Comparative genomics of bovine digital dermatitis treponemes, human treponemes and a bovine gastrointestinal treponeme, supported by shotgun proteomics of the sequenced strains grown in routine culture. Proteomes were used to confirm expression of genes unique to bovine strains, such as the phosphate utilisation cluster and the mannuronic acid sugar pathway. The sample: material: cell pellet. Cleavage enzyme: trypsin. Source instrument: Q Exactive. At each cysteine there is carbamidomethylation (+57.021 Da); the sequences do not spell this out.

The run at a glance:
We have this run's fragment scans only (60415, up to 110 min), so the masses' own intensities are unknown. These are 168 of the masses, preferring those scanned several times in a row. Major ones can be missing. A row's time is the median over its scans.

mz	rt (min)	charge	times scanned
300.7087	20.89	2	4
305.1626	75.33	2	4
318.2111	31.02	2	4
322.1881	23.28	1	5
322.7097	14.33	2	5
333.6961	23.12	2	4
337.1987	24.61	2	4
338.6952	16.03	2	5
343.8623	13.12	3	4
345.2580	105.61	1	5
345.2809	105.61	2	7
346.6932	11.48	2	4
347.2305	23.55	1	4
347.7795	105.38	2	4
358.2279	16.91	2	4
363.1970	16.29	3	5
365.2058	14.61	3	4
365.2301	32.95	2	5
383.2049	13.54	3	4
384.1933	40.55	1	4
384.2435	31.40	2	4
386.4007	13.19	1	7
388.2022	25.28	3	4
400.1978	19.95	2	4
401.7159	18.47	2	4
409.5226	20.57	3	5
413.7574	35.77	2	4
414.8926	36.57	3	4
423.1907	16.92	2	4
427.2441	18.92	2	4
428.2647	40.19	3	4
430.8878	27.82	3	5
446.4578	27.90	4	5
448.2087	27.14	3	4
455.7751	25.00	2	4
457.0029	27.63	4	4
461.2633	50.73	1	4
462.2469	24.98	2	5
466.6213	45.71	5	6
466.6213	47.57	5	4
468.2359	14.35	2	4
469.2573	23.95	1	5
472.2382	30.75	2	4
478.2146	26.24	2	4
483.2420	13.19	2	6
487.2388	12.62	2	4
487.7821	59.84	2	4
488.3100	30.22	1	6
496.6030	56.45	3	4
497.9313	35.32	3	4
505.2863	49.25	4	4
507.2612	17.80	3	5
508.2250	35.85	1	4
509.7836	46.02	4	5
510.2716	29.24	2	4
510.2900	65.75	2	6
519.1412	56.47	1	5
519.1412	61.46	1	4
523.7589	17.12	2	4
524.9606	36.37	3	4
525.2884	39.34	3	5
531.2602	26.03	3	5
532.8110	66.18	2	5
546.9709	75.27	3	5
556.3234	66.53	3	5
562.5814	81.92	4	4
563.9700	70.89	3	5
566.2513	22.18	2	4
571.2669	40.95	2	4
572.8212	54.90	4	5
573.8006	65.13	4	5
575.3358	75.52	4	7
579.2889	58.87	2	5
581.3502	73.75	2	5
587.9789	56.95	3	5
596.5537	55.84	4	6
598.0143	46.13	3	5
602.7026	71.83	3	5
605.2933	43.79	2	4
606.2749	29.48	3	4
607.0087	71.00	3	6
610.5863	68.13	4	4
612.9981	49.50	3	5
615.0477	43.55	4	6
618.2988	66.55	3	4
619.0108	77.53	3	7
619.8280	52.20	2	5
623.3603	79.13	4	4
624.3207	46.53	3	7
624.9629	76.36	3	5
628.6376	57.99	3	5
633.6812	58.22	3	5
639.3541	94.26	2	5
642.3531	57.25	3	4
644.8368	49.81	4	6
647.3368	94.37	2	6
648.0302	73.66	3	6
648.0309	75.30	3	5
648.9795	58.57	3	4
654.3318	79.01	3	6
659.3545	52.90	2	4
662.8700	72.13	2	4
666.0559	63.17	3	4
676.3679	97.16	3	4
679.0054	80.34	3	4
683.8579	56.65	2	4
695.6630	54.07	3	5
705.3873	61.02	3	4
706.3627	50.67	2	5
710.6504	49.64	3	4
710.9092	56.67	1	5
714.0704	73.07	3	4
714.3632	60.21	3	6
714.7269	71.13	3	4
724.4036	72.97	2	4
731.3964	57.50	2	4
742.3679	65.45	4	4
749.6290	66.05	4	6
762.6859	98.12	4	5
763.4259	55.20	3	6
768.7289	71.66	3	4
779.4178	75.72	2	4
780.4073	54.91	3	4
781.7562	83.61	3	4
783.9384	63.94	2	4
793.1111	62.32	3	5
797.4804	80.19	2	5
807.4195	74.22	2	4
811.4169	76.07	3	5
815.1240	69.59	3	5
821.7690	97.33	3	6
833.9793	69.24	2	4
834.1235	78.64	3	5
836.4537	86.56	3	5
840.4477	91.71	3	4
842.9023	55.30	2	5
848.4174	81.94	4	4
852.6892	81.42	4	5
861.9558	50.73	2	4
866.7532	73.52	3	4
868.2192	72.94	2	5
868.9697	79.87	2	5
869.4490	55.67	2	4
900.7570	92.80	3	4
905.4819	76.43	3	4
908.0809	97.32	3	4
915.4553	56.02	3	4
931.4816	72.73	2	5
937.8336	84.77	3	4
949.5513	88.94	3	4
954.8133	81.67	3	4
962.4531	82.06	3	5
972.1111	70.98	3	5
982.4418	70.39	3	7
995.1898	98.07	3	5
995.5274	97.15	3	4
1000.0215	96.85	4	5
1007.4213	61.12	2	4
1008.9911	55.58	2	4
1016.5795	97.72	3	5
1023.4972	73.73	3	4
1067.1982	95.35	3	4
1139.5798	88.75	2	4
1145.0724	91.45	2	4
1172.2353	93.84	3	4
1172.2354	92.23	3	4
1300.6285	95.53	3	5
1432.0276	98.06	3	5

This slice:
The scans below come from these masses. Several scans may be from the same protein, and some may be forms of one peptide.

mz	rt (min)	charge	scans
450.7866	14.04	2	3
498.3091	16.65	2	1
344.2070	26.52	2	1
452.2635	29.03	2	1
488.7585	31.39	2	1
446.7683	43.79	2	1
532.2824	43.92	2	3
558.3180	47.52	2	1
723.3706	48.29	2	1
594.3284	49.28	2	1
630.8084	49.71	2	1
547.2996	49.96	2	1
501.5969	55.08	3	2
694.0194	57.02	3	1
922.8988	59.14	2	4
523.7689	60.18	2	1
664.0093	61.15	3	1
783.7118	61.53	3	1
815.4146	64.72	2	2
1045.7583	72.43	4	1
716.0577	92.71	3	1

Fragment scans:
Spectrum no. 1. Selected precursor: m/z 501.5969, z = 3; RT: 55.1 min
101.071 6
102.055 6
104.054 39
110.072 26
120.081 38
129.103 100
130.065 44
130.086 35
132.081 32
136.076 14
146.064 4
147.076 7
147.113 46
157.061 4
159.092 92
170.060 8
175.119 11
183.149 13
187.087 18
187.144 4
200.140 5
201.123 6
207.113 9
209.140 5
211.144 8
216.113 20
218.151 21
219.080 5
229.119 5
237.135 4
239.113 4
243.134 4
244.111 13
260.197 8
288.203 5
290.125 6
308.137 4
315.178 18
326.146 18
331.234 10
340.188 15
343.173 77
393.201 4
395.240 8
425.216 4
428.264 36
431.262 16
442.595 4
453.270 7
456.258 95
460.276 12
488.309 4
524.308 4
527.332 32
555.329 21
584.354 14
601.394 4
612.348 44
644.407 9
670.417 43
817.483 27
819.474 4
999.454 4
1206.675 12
Fragment ions: imm Q = 101.071; imm M = 104.054; imm H = 110.072; y1-H2O = 129.103; y1-NH3 = 130.086; y1 = 147.113; y3++ = 187.144; b2 = 219.080; y2 = 260.197; y4 = 488.309; y5 = 601.394; y7 = 819.474
Candidate peptides:
- MSTHVQSMLDLIK (99%)
From: Na/Pi cotransporter family protein (FUT82_07200, A0AAE6M8L8, Treponema phagedenis)
Likely co-fragmented peptide: RGELVGWSSSKFPIELAK (4+, m/z 501.78): y2 = 218.151; y3 = 331.234; b3 = 343.173; b4 = 456.258; y4 = 460.276; b5 = 555.329; b6 = 612.348; y6 = 670.417; y7 = 817.483; y11 = 1206.675

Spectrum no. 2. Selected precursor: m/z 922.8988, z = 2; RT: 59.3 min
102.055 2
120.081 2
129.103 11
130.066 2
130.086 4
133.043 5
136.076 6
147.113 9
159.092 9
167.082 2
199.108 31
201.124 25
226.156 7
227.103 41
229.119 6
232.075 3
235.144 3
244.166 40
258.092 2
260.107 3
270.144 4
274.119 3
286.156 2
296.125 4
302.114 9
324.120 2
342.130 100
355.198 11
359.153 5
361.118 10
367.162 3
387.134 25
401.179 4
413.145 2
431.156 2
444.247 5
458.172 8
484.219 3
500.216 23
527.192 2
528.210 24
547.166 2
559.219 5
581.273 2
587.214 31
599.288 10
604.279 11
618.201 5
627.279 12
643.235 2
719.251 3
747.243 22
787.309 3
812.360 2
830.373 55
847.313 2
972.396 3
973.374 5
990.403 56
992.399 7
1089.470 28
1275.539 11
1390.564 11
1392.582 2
Fragment ions: imm E = 102.055; y1-H2O = 129.103; y1-NH3 = 130.086; imm C(cam) = 133.043; y1 = 147.113; imm W = 159.092; a2 = 201.124; y2-H2O = 226.156; b2 = 229.119; y2 = 244.166; internal-PED-H2O = 324.120; internal-PED = 342.130; y3-H2O = 355.198; internal-ECA = 361.118; internal-CPE = 387.134; internal-DWV = 401.179; internal-EDW-H2O = 413.145; internal-EDW = 431.156; y4 = 444.247; internal-PECA = 458.172; internal-PEDW = 528.210; internal-CPEC = 547.166; internal-PECAE = 587.214; y5 = 604.279; internal-PEDWV = 627.279; internal-PEDWVC = 787.309; y7-H2O = 812.360; y7 = 830.373; y8-H2O = 972.396; y8-NH3 = 973.374; y8 = 990.403; y9 = 1089.470
Candidate peptides:
- DLPEDWVCPECAEPK (99%)
From: Cyclohex-1-ene-1-carbonyl-CoA dehydrogenase (FUT82_13575, A0A0B7GZ80, Treponema phagedenis)

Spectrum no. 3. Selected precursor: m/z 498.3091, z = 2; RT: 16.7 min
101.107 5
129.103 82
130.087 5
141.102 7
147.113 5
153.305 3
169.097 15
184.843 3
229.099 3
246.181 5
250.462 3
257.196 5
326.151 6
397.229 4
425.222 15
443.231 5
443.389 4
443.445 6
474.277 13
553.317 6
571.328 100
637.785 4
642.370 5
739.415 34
Fragment ions: a1 = 101.107; y1-H2O = 129.103; y1-NH3 = 130.087; internal-PA-CO = 141.102; y1 = 147.113; internal-PA = 169.097; internal-PM = 229.099; y2 = 246.181; b2 = 257.196; internal-PPM = 326.151; internal-PPMV = 425.222; y4 = 474.277; y5 = 571.328; y6 = 642.370; y7 = 739.415
Candidate peptides:
- KKPAPPMVK (99%)
From: Cyclohex-1-ene-1-carbonyl-CoA dehydrogenase (FUT82_13575, A0A0B7GZ80, Treponema phagedenis)

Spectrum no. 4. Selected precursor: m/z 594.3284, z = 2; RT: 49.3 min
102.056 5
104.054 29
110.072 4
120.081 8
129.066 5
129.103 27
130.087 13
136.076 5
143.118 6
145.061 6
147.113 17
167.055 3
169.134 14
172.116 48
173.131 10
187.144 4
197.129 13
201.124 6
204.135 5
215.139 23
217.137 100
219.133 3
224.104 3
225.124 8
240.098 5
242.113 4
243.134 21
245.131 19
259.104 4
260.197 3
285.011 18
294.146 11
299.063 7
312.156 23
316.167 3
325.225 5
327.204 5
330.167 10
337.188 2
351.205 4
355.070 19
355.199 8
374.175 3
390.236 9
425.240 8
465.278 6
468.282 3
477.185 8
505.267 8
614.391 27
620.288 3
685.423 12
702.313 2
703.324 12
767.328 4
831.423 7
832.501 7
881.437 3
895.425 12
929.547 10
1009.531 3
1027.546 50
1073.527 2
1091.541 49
Fragment ions: imm F = 120.081; y1-H2O = 129.103; y1-NH3 = 130.087; b2 = 145.061; y1 = 147.113; b3 = 259.104; y2 = 260.197; y9++ = 465.278; y6 = 614.391; y7 = 685.423; y8 = 832.501; y9 = 929.547
Candidate peptides:
- SGNPFAPGSIIK (90%)
From: MiaB/RimO family radical SAM methylthiotransferase (FUT82_16240, A0AAE6IWA9, Treponema phagedenis)
Likely co-fragmented peptide: MIEISIPVKM(ox)DDGSVK (3+, m/z 593.31): b2 = 245.131; b3 = 374.175; y4 = 390.236; y6 = 620.288; y7 = 767.328; y8 = 895.425; y10 = 1091.541

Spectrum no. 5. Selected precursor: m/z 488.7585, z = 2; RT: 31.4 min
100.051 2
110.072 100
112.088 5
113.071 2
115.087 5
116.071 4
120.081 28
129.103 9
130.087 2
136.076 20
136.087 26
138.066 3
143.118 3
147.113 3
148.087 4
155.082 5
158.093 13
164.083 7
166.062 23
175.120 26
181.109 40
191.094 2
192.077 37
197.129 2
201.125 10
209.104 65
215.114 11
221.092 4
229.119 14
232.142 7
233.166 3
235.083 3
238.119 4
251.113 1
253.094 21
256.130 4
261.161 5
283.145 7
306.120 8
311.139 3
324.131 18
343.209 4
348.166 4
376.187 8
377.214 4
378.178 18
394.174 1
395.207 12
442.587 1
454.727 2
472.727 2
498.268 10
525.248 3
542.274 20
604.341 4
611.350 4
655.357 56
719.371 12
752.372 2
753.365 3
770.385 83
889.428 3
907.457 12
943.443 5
Fragment ions: imm R-NH3 = 112.088; y1-NH3 = 158.093; y1 = 175.120; y3 = 377.214; y5 = 604.341; y6 = 719.371
Candidate peptides:
- SGLDNITTR (90%)
From: Na/Pi cotransporter family protein (FUT82_07200, A0AAE6M8L8, Treponema phagedenis)
Likely co-fragmented peptide: AHDLFYGR (2+, m/z 489.75): b2 = 209.104; y2 = 232.142; b3 = 324.131; y3 = 395.207; y4 = 542.274; y5 = 655.357; y6 = 770.385

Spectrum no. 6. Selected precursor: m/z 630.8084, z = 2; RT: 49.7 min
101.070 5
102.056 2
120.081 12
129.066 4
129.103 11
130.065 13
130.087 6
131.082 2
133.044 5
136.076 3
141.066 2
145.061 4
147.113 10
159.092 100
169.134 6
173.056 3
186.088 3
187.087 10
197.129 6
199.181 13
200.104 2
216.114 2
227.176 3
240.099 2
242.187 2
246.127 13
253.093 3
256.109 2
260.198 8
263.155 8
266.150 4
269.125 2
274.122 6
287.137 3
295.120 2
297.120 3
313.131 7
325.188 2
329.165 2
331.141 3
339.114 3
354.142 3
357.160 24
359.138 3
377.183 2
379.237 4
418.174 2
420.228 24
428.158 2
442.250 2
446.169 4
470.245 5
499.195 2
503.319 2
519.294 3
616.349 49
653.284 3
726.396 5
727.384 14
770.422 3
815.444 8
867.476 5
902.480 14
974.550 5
Fragment ions: no ion series assigned
Candidate peptides: unknown

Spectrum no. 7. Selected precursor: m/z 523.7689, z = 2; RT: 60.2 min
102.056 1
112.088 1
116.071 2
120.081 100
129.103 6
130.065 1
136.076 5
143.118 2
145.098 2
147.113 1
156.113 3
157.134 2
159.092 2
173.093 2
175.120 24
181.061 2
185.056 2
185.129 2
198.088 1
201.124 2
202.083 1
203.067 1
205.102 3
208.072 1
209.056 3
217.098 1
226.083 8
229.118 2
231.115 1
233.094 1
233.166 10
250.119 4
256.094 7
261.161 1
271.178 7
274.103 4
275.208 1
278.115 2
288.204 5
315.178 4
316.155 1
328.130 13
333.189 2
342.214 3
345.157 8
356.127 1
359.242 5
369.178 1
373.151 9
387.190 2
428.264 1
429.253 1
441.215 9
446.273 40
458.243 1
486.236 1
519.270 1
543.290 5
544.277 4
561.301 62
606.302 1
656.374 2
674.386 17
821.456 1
Fragment ions: imm R-NH3 = 112.088; imm F = 120.081; internal-AI-CO = 157.134; y1 = 175.120; internal-DS-H2O = 185.056; internal-AI = 185.129; a2 = 198.088; internal-ID-CO = 201.124; internal-DS = 203.067; b2-H2O = 208.072; b2-NH3 = 209.056; b2 = 226.083; internal-ID = 229.118; internal-FI-CO = 233.166; internal-DSA-H2O = 256.094; internal-FI = 261.161; y2-NH3 = 271.178; internal-DSA = 274.103; y2 = 288.204; y3-NH3 = 342.214; a3 = 345.157; b3-NH3 = 356.127; y3 = 359.242; b3 = 373.151; internal-IDSA = 387.190; y4-H2O = 428.264; y4 = 446.273; a4 = 458.243; b4 = 486.236; y5-H2O = 543.290; y5-NH3 = 544.277; y5 = 561.301; y6-H2O = 656.374; y6 = 674.386; y7 = 821.456
Candidate peptides:
- (pyro)-QNFIDSAIR (99%)
From: Cyclohex-1-ene-1-carbonyl-CoA dehydrogenase (FUT82_13575, A0A0B7GZ80, Treponema phagedenis)

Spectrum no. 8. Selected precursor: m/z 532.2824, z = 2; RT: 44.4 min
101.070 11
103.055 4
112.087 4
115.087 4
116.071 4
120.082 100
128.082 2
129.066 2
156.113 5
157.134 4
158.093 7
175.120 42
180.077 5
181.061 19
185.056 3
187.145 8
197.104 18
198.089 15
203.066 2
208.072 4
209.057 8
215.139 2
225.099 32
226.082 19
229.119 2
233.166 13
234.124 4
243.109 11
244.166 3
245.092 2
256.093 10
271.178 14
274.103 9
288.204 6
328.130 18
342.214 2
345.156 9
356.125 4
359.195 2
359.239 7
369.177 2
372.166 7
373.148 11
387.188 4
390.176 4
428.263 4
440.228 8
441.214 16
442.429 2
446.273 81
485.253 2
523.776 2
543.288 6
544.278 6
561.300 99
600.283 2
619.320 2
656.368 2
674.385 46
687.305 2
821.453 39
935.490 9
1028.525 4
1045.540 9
Compared with scan 7, this peptide measures about 17.03 Da heavier. Shared peaks include scan 7's y1, y2, y3, y4, y5, y6 and y7. Shifted by that mass: scan 7's b2 to 243.109, b3 to 390.176.
Fragment ions: a1 = 101.070; imm R-NH3 = 112.087; imm F = 120.082; y1-NH3 = 158.093; y1 = 175.120; internal-DS-H2O = 185.056; internal-DS = 203.066; b2-H2O = 225.099; b2-NH3 = 226.082; internal-ID = 229.119; b2 = 243.109; internal-DSA-H2O = 256.093; y2-NH3 = 271.178; internal-DSA = 274.103; y2 = 288.204; y3-NH3 = 342.214; y3 = 359.239; b3-H2O = 372.166; b3-NH3 = 373.148; internal-IDSA = 387.188; b3 = 390.176; y4-H2O = 428.263; y4 = 446.273; b4-H2O = 485.253; y5-H2O = 543.288; y5-NH3 = 544.278; y5 = 561.300; b5-H2O = 600.283; y6-H2O = 656.368; y6 = 674.385; b6-H2O = 687.305; y7 = 821.453; y8 = 935.490
Candidate peptides:
- QNFIDSAIR (99%)
From: Cyclohex-1-ene-1-carbonyl-CoA dehydrogenase (FUT82_13575, A0A0B7GZ80, Treponema phagedenis)

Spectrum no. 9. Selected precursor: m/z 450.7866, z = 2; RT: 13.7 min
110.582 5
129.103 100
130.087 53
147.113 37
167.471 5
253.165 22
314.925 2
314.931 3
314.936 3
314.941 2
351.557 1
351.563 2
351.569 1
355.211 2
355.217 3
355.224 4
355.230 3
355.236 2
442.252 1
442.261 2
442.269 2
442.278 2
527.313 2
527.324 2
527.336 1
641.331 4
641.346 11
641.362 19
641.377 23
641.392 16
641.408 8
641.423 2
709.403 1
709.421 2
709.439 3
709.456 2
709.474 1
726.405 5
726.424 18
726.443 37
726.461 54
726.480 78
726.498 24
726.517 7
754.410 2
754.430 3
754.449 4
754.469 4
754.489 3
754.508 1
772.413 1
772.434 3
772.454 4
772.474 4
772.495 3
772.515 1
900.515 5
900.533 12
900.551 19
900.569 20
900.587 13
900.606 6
Fragment ions: y1-H2O = 129.103; y1-NH3 = 130.087; y1 = 147.113; b2-NH3 = 253.165; p-NH3++ = 442.269; b4 = 527.336; b5 = 641.377; a6 = 726.461; b6 = 754.449
Candidate peptides:
- LRKENLK (60%)
From: Phospho-sugar mutase (pgcA, A0A0B7H150, Treponema phagedenis), if the peptide is right

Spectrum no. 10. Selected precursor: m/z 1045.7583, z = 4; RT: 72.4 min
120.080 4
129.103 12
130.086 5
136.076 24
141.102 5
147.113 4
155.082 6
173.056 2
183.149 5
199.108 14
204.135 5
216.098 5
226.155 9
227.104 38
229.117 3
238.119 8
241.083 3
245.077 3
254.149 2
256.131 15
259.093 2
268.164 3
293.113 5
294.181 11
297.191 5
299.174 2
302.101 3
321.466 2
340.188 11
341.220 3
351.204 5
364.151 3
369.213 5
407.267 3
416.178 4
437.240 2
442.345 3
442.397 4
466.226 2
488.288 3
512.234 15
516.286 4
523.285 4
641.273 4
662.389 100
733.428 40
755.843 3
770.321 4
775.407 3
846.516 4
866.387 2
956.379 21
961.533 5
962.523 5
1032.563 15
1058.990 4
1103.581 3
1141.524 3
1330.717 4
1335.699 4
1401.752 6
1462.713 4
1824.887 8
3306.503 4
Fragment ions: imm F = 120.080; y1-H2O = 129.103; y1-NH3 = 130.086; imm Y = 136.076; a2 = 141.102; y1 = 147.113; internal-GP = 155.082; internal-GD = 173.056; internal-PE-CO = 199.108; y3++ = 204.135; internal-PK = 226.155; internal-PE = 227.104; internal-DI = 229.117; internal-PGT-H2O = 238.119; internal-EE-H2O = 241.083; internal-DE = 245.077; internal-PGT = 256.131; internal-EE = 259.093; internal-PIG = 268.164; internal-YE = 293.113; y2 = 294.181; b3 = 297.191; internal-EPI = 340.188; internal-AYE = 364.151; internal-PGTL = 369.213; y3 = 407.267; internal-PEPI = 437.240; internal-PELGD = 512.234; b5 = 523.285; internal-PELGDE = 641.273; y6 = 662.389; b7 = 733.428; y8 = 846.516; y9 = 961.533; y10 = 1032.563; b19++ = 1058.990; y14 = 1462.713; b17 = 1824.887
Candidate peptides:
- APKPEPIGPIYVCNGCAYEYVPELGDEEADIAPGTLFK (90%)
From: Cyclohex-1-ene-1-carbonyl-CoA dehydrogenase (FUT82_13575, A0A0B7GZ80, Treponema phagedenis)

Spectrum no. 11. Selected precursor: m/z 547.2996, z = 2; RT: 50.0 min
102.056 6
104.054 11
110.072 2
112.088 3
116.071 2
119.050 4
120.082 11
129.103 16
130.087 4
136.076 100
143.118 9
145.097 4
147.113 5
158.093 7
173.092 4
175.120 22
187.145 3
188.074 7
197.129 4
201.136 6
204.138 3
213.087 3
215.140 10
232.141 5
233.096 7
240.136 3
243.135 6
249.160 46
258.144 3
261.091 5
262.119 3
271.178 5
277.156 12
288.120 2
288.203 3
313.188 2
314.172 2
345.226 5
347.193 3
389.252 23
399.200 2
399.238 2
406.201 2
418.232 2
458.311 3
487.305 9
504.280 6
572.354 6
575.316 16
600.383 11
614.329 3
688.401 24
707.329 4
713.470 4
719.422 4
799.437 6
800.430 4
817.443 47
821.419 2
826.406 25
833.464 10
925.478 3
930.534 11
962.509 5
Fragment ions: imm E = 102.056; imm R-NH3 = 112.088; imm Y = 136.076; y1-NH3 = 158.093; y1 = 175.120; internal-TI-CO = 187.145; internal-TI-H2O = 197.129; internal-TI = 215.140; internal-LE = 243.135; a2 = 249.160; y2-NH3 = 271.178; b2 = 277.156; internal-ADT = 288.120; y2 = 288.203; internal-ELA = 314.172; y3 = 389.252; b3 = 406.201; y4 = 504.280; y5 = 575.316; y6 = 688.401; y7-H2O = 799.437; y7 = 817.443; y8 = 930.534
Candidate peptides:
- YLELADTIR (99%)
From: MiaB/RimO family radical SAM methylthiotransferase (FUT82_16240, A0AAE6IWA9, Treponema phagedenis)

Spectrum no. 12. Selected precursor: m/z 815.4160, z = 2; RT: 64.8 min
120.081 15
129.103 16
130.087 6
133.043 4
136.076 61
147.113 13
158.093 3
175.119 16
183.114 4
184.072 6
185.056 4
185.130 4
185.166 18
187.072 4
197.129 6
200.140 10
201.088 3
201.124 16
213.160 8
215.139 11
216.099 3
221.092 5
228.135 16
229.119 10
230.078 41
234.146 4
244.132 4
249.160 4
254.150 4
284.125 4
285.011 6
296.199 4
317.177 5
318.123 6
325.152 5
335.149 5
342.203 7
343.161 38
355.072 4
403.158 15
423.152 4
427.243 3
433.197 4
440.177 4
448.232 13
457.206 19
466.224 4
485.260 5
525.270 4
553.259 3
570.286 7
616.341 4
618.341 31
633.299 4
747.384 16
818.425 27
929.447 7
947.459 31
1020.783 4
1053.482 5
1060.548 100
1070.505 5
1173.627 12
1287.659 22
Fragment ions: imm C(cam) = 133.043; y1-NH3 = 158.093; y1 = 175.119; internal-EG = 187.072; internal-LN-CO = 200.140; internal-EA = 201.088; internal-DL-CO = 201.124; internal-LN = 228.135; internal-DL = 229.119; b2 = 230.078; y2-NH3 = 318.123; b3-H2O = 325.152; y2 = 335.149; b3 = 343.161; b4-NH3 = 440.177; y3 = 448.232; b4 = 457.206; b5-NH3 = 553.259; b5 = 570.286; y5 = 618.341; y6 = 747.384; y7 = 818.425; y8-H2O = 929.447; y8 = 947.459; y9 = 1060.548; y10 = 1173.627; y11 = 1287.659
Candidate peptides:
- NDLNILEAEGIICR (90%)
From: DeoR/GlpR transcriptional regulator (FUT82_00175, A0A0B7H3F4, Treponema phagedenis)

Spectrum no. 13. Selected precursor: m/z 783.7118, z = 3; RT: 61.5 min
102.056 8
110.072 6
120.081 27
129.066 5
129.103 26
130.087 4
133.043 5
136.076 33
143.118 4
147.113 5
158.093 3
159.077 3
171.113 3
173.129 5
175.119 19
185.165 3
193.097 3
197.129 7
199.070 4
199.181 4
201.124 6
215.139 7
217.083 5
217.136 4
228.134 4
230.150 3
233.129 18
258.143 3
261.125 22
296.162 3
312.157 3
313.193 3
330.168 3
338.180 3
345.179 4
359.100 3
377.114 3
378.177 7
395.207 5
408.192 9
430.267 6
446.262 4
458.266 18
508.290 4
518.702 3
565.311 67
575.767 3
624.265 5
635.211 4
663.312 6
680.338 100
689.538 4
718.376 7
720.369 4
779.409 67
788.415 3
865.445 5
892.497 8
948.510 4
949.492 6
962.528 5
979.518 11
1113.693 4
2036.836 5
Fragment ions: imm E = 102.056; imm F = 120.081; imm C(cam) = 133.043; imm Y = 136.076; internal-GL-CO = 143.118; y1-NH3 = 158.093; internal-GL = 171.113; internal-SL-CO = 173.129; y1 = 175.119; internal-TD-H2O = 199.070; internal-SL = 201.124; internal-TD = 217.083; internal-GLG = 228.134; b2 = 230.150; internal-PY-CO = 233.129; internal-PY = 261.125; internal-TDI-H2O = 312.157; internal-TDI = 330.168; y2 = 338.180; b3 = 345.179; internal-TDC-H2O = 359.100; internal-TDC = 377.114; y3-NH3 = 378.177; y3 = 395.207; internal-PYF = 408.192; a4 = 430.267; b4 = 458.266; y4 = 508.290; y5 = 565.311; internal-PYFTD = 624.265; y6-NH3 = 663.312; y6 = 680.338; b6 = 718.376; y7 = 779.409; b7 = 865.445; y8 = 892.497; y9 = 979.518
Candidate peptides:
- KTDIPYFTDCESLVN(deam)GLGYR (99%)
From: Ribosome maturation factor RimP (rimP, A0A0B7GYX6, Treponema phagedenis)

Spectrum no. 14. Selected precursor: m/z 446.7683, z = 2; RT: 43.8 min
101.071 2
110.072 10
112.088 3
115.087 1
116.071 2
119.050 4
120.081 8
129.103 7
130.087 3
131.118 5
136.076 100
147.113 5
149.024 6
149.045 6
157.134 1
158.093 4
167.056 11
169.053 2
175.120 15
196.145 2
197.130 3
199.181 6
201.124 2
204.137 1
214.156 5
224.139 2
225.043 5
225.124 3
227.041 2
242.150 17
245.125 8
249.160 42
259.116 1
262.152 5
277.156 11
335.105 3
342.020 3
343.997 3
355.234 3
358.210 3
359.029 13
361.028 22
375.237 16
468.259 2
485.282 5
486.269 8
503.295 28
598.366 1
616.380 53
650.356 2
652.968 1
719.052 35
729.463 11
Fragment ions: imm Q = 101.071; imm R-NH3 = 112.088; imm Y = 136.076; y1-NH3 = 158.093; y1 = 175.120; internal-IS = 201.124; internal-IQ-CO = 214.156; internal-IQ = 242.150; y2-NH3 = 245.125; a2 = 249.160; y2 = 262.152; b2 = 277.156; internal-LIQ = 355.234; y3-NH3 = 358.210; y3 = 375.237; y4-H2O = 485.282; y4-NH3 = 486.269; y4 = 503.295; y5-H2O = 598.366; y5 = 616.380; y6 = 729.463
Candidate peptides:
- YLIQISR (99%)
From: Na/Pi cotransporter family protein (FUT82_07200, A0AAE6M8L8, Treponema phagedenis)

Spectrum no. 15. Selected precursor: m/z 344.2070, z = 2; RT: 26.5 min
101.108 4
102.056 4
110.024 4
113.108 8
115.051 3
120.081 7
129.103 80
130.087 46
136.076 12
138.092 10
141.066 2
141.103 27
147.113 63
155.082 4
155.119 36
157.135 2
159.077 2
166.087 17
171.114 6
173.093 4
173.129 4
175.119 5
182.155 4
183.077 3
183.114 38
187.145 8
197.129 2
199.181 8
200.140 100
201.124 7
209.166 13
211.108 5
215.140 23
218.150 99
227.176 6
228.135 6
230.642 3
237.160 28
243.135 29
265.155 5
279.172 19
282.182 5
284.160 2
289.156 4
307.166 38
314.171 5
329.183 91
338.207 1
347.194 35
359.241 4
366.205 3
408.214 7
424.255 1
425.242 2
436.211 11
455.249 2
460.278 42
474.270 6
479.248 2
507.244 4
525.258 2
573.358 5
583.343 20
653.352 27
Fragment ions: no ion series assigned
Candidate peptides: no reliable match

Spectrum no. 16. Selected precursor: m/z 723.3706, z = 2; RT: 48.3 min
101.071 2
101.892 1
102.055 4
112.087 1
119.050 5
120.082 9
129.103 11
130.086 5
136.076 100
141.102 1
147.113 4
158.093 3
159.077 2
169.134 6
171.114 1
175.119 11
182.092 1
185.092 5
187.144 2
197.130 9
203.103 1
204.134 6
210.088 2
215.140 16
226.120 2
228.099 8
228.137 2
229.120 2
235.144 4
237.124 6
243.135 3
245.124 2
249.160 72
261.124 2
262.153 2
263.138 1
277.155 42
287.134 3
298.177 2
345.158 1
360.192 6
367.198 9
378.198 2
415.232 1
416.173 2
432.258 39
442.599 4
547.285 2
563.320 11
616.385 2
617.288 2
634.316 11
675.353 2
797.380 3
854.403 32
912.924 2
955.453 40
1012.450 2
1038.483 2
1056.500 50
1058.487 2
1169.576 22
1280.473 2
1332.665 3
Fragment ions: imm R-NH3 = 112.087; imm Y = 136.076; y1-NH3 = 158.093; internal-TG = 159.077; internal-GL = 171.114; y1 = 175.119; internal-TT-H2O = 185.092; internal-LT-CO = 187.144; internal-LT-H2O = 197.130; internal-TT = 203.103; internal-LT = 215.140; y2-NH3 = 245.124; a2 = 249.160; y2 = 262.153; b2 = 277.155; y4-NH3 = 415.232; y4 = 432.258; y5 = 547.285; y6-NH3 = 617.288; y6 = 634.316; y7 = 797.380; y8 = 854.403; y9 = 955.453; y10-H2O = 1038.483; y10 = 1056.500; y11 = 1169.576
Candidate peptides:
- IYLTTGYSDGLSR (99%)
From: Tetratricopeptide repeat protein (FUT82_09810, A0A0B7GSY5, Treponema phagedenis)

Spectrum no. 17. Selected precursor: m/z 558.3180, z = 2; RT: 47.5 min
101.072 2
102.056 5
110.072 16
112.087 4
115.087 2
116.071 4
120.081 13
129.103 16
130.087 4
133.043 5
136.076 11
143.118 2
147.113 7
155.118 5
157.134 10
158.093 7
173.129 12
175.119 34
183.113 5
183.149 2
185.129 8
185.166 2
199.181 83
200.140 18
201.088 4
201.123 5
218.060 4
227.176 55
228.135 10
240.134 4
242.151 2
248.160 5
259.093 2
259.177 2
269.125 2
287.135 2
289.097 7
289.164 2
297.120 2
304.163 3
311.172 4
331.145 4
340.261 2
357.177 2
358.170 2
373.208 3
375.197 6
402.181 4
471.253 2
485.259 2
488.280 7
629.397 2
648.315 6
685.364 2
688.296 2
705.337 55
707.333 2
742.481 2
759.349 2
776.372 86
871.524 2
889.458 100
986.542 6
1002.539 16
Fragment ions: imm E = 102.056; imm R-NH3 = 112.087; imm C(cam) = 133.043; internal-LA-CO = 157.134; y1-NH3 = 158.093; y1 = 175.119; internal-LA = 185.129; a2 = 199.181; internal-AE = 201.088; internal-GC = 218.060; b2 = 227.176; internal-LAG = 242.151; y2-NH3 = 287.135; internal-AGC = 289.097; y2 = 304.163; internal-GCL = 331.145; b3 = 340.261; y3-NH3 = 358.170; y3 = 375.197; internal-LAGC = 402.181; y4-NH3 = 471.253; y4 = 488.280; y5 = 648.315; y6 = 705.337; y7-NH3 = 759.349; y7 = 776.372; y8 = 889.458; y9 = 1002.539
Candidate peptides:
- ILLAGCLAER (99%)
From: MiaB/RimO family radical SAM methylthiotransferase (FUT82_16240, A0AAE6IWA9, Treponema phagedenis)

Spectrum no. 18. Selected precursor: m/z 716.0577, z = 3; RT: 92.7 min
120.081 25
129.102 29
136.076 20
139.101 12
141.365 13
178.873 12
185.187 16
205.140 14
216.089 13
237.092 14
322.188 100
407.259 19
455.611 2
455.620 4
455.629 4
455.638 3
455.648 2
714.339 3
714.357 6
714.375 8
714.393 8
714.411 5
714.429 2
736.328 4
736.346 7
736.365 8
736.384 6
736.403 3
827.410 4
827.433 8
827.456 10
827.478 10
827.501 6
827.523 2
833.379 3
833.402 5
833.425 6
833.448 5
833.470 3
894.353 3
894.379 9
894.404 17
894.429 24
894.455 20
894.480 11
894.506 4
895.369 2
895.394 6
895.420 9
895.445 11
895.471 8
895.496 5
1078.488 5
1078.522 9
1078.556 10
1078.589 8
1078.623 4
Fragment ions: b2-H2O++ = 120.081; y2 = 322.188; b7 = 714.375; y6 = 736.365; b8 = 827.456; y8 = 894.429; y10 = 1078.556
Candidate peptides:
- KQSGLAELLQAISALEGDFR (90%)
From: MiaB/RimO family radical SAM methylthiotransferase (FUT82_16240, A0AAE6IWA9, Treponema phagedenis)

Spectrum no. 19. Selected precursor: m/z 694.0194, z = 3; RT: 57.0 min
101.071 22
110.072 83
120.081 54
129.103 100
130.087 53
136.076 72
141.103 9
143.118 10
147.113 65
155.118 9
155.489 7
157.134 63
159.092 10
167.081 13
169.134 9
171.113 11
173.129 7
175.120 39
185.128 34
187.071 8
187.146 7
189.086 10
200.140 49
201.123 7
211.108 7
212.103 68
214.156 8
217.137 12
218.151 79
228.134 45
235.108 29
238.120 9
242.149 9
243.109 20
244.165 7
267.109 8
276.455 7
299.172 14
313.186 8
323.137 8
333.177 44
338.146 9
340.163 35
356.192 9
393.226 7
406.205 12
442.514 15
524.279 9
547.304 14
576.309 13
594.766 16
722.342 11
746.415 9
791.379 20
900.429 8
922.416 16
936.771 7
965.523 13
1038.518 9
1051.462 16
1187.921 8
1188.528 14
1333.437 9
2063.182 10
Fragment ions: imm Q = 101.071; imm H = 110.072; y1-H2O = 129.103; y1-NH3 = 130.087; y1 = 147.113; a2 = 157.134; b2 = 185.128; y2-H2O = 200.140; y2-NH3 = 201.123; y2 = 218.151; internal-QLA = 313.186; y3 = 333.177; internal-AHE = 338.146; internal-PNQ = 340.163; internal-NQL = 356.192; internal-ALAH = 393.226; b5 = 524.279; y5 = 547.304; y10++ = 594.766; y13++ = 722.342; y7 = 791.379; y8 = 922.416; y9 = 1051.462; y10 = 1188.528
Candidate peptides:
- LAPNQLALAHEMEDTIDAK (99%)
From: Na/Pi cotransporter family protein (FUT82_07200, A0AAE6M8L8, Treponema phagedenis)
Likely co-fragmented peptide: KTMQLAQQLYEGIAVGSSR (3+, m/z 694.04): y1 = 175.120; y4 = 406.205; y6 = 576.309; y8 = 746.415; y10 = 1038.518

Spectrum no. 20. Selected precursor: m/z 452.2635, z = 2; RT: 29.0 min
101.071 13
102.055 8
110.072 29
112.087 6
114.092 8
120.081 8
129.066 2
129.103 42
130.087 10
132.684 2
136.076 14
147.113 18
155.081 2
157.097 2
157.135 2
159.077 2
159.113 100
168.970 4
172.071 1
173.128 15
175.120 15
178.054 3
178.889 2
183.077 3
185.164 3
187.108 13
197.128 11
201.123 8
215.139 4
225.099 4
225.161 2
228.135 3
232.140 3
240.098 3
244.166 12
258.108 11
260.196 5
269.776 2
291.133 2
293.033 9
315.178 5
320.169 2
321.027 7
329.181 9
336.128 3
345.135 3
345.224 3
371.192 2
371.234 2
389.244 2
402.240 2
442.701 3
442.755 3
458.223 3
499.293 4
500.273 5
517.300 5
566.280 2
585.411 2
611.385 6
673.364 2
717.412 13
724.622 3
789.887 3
Fragment ions: imm Q = 101.071; imm E = 102.055; y1-H2O = 129.103; y1-NH3 = 130.087; y1 = 147.113; a2 = 159.113; b2 = 187.108; y2 = 260.196; internal-TVQ = 329.181; internal-QEL = 371.192; y3-H2O = 371.234; y3 = 389.244; internal-TVQE = 458.223; y4-H2O = 499.293; y4-NH3 = 500.273; y4 = 517.300; y6 = 717.412
Candidate peptides:
- SVTVQELK (98%)
From: DeoR/GlpR transcriptional regulator (FUT82_00175, A0A0B7H3F4, Treponema phagedenis)

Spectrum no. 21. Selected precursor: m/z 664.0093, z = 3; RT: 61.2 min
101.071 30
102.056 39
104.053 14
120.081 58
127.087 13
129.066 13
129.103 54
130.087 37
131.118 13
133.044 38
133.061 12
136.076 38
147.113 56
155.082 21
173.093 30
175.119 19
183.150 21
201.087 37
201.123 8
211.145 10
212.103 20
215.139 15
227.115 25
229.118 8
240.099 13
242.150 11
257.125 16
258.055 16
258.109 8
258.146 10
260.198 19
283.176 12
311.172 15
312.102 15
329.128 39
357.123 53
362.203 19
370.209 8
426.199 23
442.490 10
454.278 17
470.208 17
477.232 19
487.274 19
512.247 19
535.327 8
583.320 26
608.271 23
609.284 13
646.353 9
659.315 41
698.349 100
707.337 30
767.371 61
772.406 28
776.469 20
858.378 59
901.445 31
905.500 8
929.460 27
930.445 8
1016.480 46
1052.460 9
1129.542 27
Fragment ions: imm Q = 101.071; imm E = 102.056; imm F = 120.081; y1-H2O = 129.103; y1-NH3 = 130.087; imm C(cam) = 133.044; y1 = 147.113; b2-NH3 = 227.115; y2 = 260.198; internal-IQQ = 370.209; b4 = 454.278; y4 = 535.327; b5 = 583.320; y5-NH3 = 646.353; b6 = 698.349; y6 = 776.469; b7 = 858.378; y7 = 905.500
Candidate peptides:
- SRPIEDCVQEIQQFIK (99%)
From: MiaB/RimO family radical SAM methylthiotransferase (FUT82_16240, A0AAE6IWA9, Treponema phagedenis)

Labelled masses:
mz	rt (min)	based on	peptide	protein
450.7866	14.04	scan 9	LRKENLK (uncertain)	pgcA, if the peptide is right
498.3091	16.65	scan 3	KKPAPPMVK	Cyclohex-1-ene-1-carbonyl-CoA dehydrogenase (A0A0B7GZ80)
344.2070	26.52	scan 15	unknown	-
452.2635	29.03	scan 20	SVTVQELK	DeoR/GlpR transcriptional regulator (A0A0B7H3F4)
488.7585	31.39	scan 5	SGLDNITTR	Na/Pi cotransporter family protein (A0AAE6M8L8)
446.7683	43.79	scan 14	YLIQISR	Na/Pi cotransporter family protein (A0AAE6M8L8)
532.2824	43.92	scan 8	QNFIDSAIR	Cyclohex-1-ene-1-carbonyl-CoA dehydrogenase (A0A0B7GZ80)
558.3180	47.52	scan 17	ILLAGCLAER	MiaB/RimO family radical SAM methylthiotransferase (A0AAE6IWA9)
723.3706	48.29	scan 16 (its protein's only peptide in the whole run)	IYLTTGYSDGLSR	Tetratricopeptide repeat protein (A0A0B7GSY5) (rests on one peptide)
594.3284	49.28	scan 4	SGNPFAPGSIIK	MiaB/RimO family radical SAM methylthiotransferase (A0AAE6IWA9)
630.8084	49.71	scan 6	unknown	-
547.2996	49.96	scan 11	YLELADTIR	MiaB/RimO family radical SAM methylthiotransferase (A0AAE6IWA9)
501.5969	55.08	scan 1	MSTHVQSMLDLIK	Na/Pi cotransporter family protein (A0AAE6M8L8)
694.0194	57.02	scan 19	LAPNQLALAHEMEDTIDAK	Na/Pi cotransporter family protein (A0AAE6M8L8)
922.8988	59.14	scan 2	DLPEDWVCPECAEPK	Cyclohex-1-ene-1-carbonyl-CoA dehydrogenase (A0A0B7GZ80)
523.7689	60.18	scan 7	(pyro)-QNFIDSAIR	Cyclohex-1-ene-1-carbonyl-CoA dehydrogenase (A0A0B7GZ80)
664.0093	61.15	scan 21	SRPIEDCVQEIQQFIK	MiaB/RimO family radical SAM methylthiotransferase (A0AAE6IWA9)
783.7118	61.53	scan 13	KTDIPYFTDCESLVN(deam)GLGYR	rimP
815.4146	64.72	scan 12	NDLNILEAEGIICR	DeoR/GlpR transcriptional regulator (A0A0B7H3F4)
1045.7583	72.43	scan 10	APKPEPIGPIYVCNGCAYEYVPELGDEEADIAPGTLFK	Cyclohex-1-ene-1-carbonyl-CoA dehydrogenase (A0A0B7GZ80)
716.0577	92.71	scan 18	KQSGLAELLQAISALEGDFR	MiaB/RimO family radical SAM methylthiotransferase (A0AAE6IWA9)

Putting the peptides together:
- Scans 1, 5, 14 and 19: 4 peptides of Na/Pi cotransporter family protein (FUT82_07200, A0AAE6M8L8, Treponema phagedenis). These scans cover residues 281-289, 358-370, 405-411 and 486-504 of its 553 residues.
- Scans 2, 3, 7, 8 and 10: 4 peptides of Cyclohex-1-ene-1-carbonyl-CoA dehydrogenase (FUT82_13575, A0A0B7GZ80, Treponema phagedenis). These scans cover residues 566-574 and 580-641 of its 643 residues.
- Scans 4, 11, 17, 18 and 21: 5 peptides of MiaB/RimO family radical SAM methylthiotransferase (FUT82_16240, A0AAE6IWA9, Treponema phagedenis). These scans cover residues 75-84, 175-190, 234-253, 306-314 and 459-470 of its 486 residues.
- Scans 12 and 20: 2 peptides of DeoR/GlpR transcriptional regulator (FUT82_00175, A0A0B7H3F4, Treponema phagedenis). These scans cover residues 19-26 and 38-51 of its 255 residues.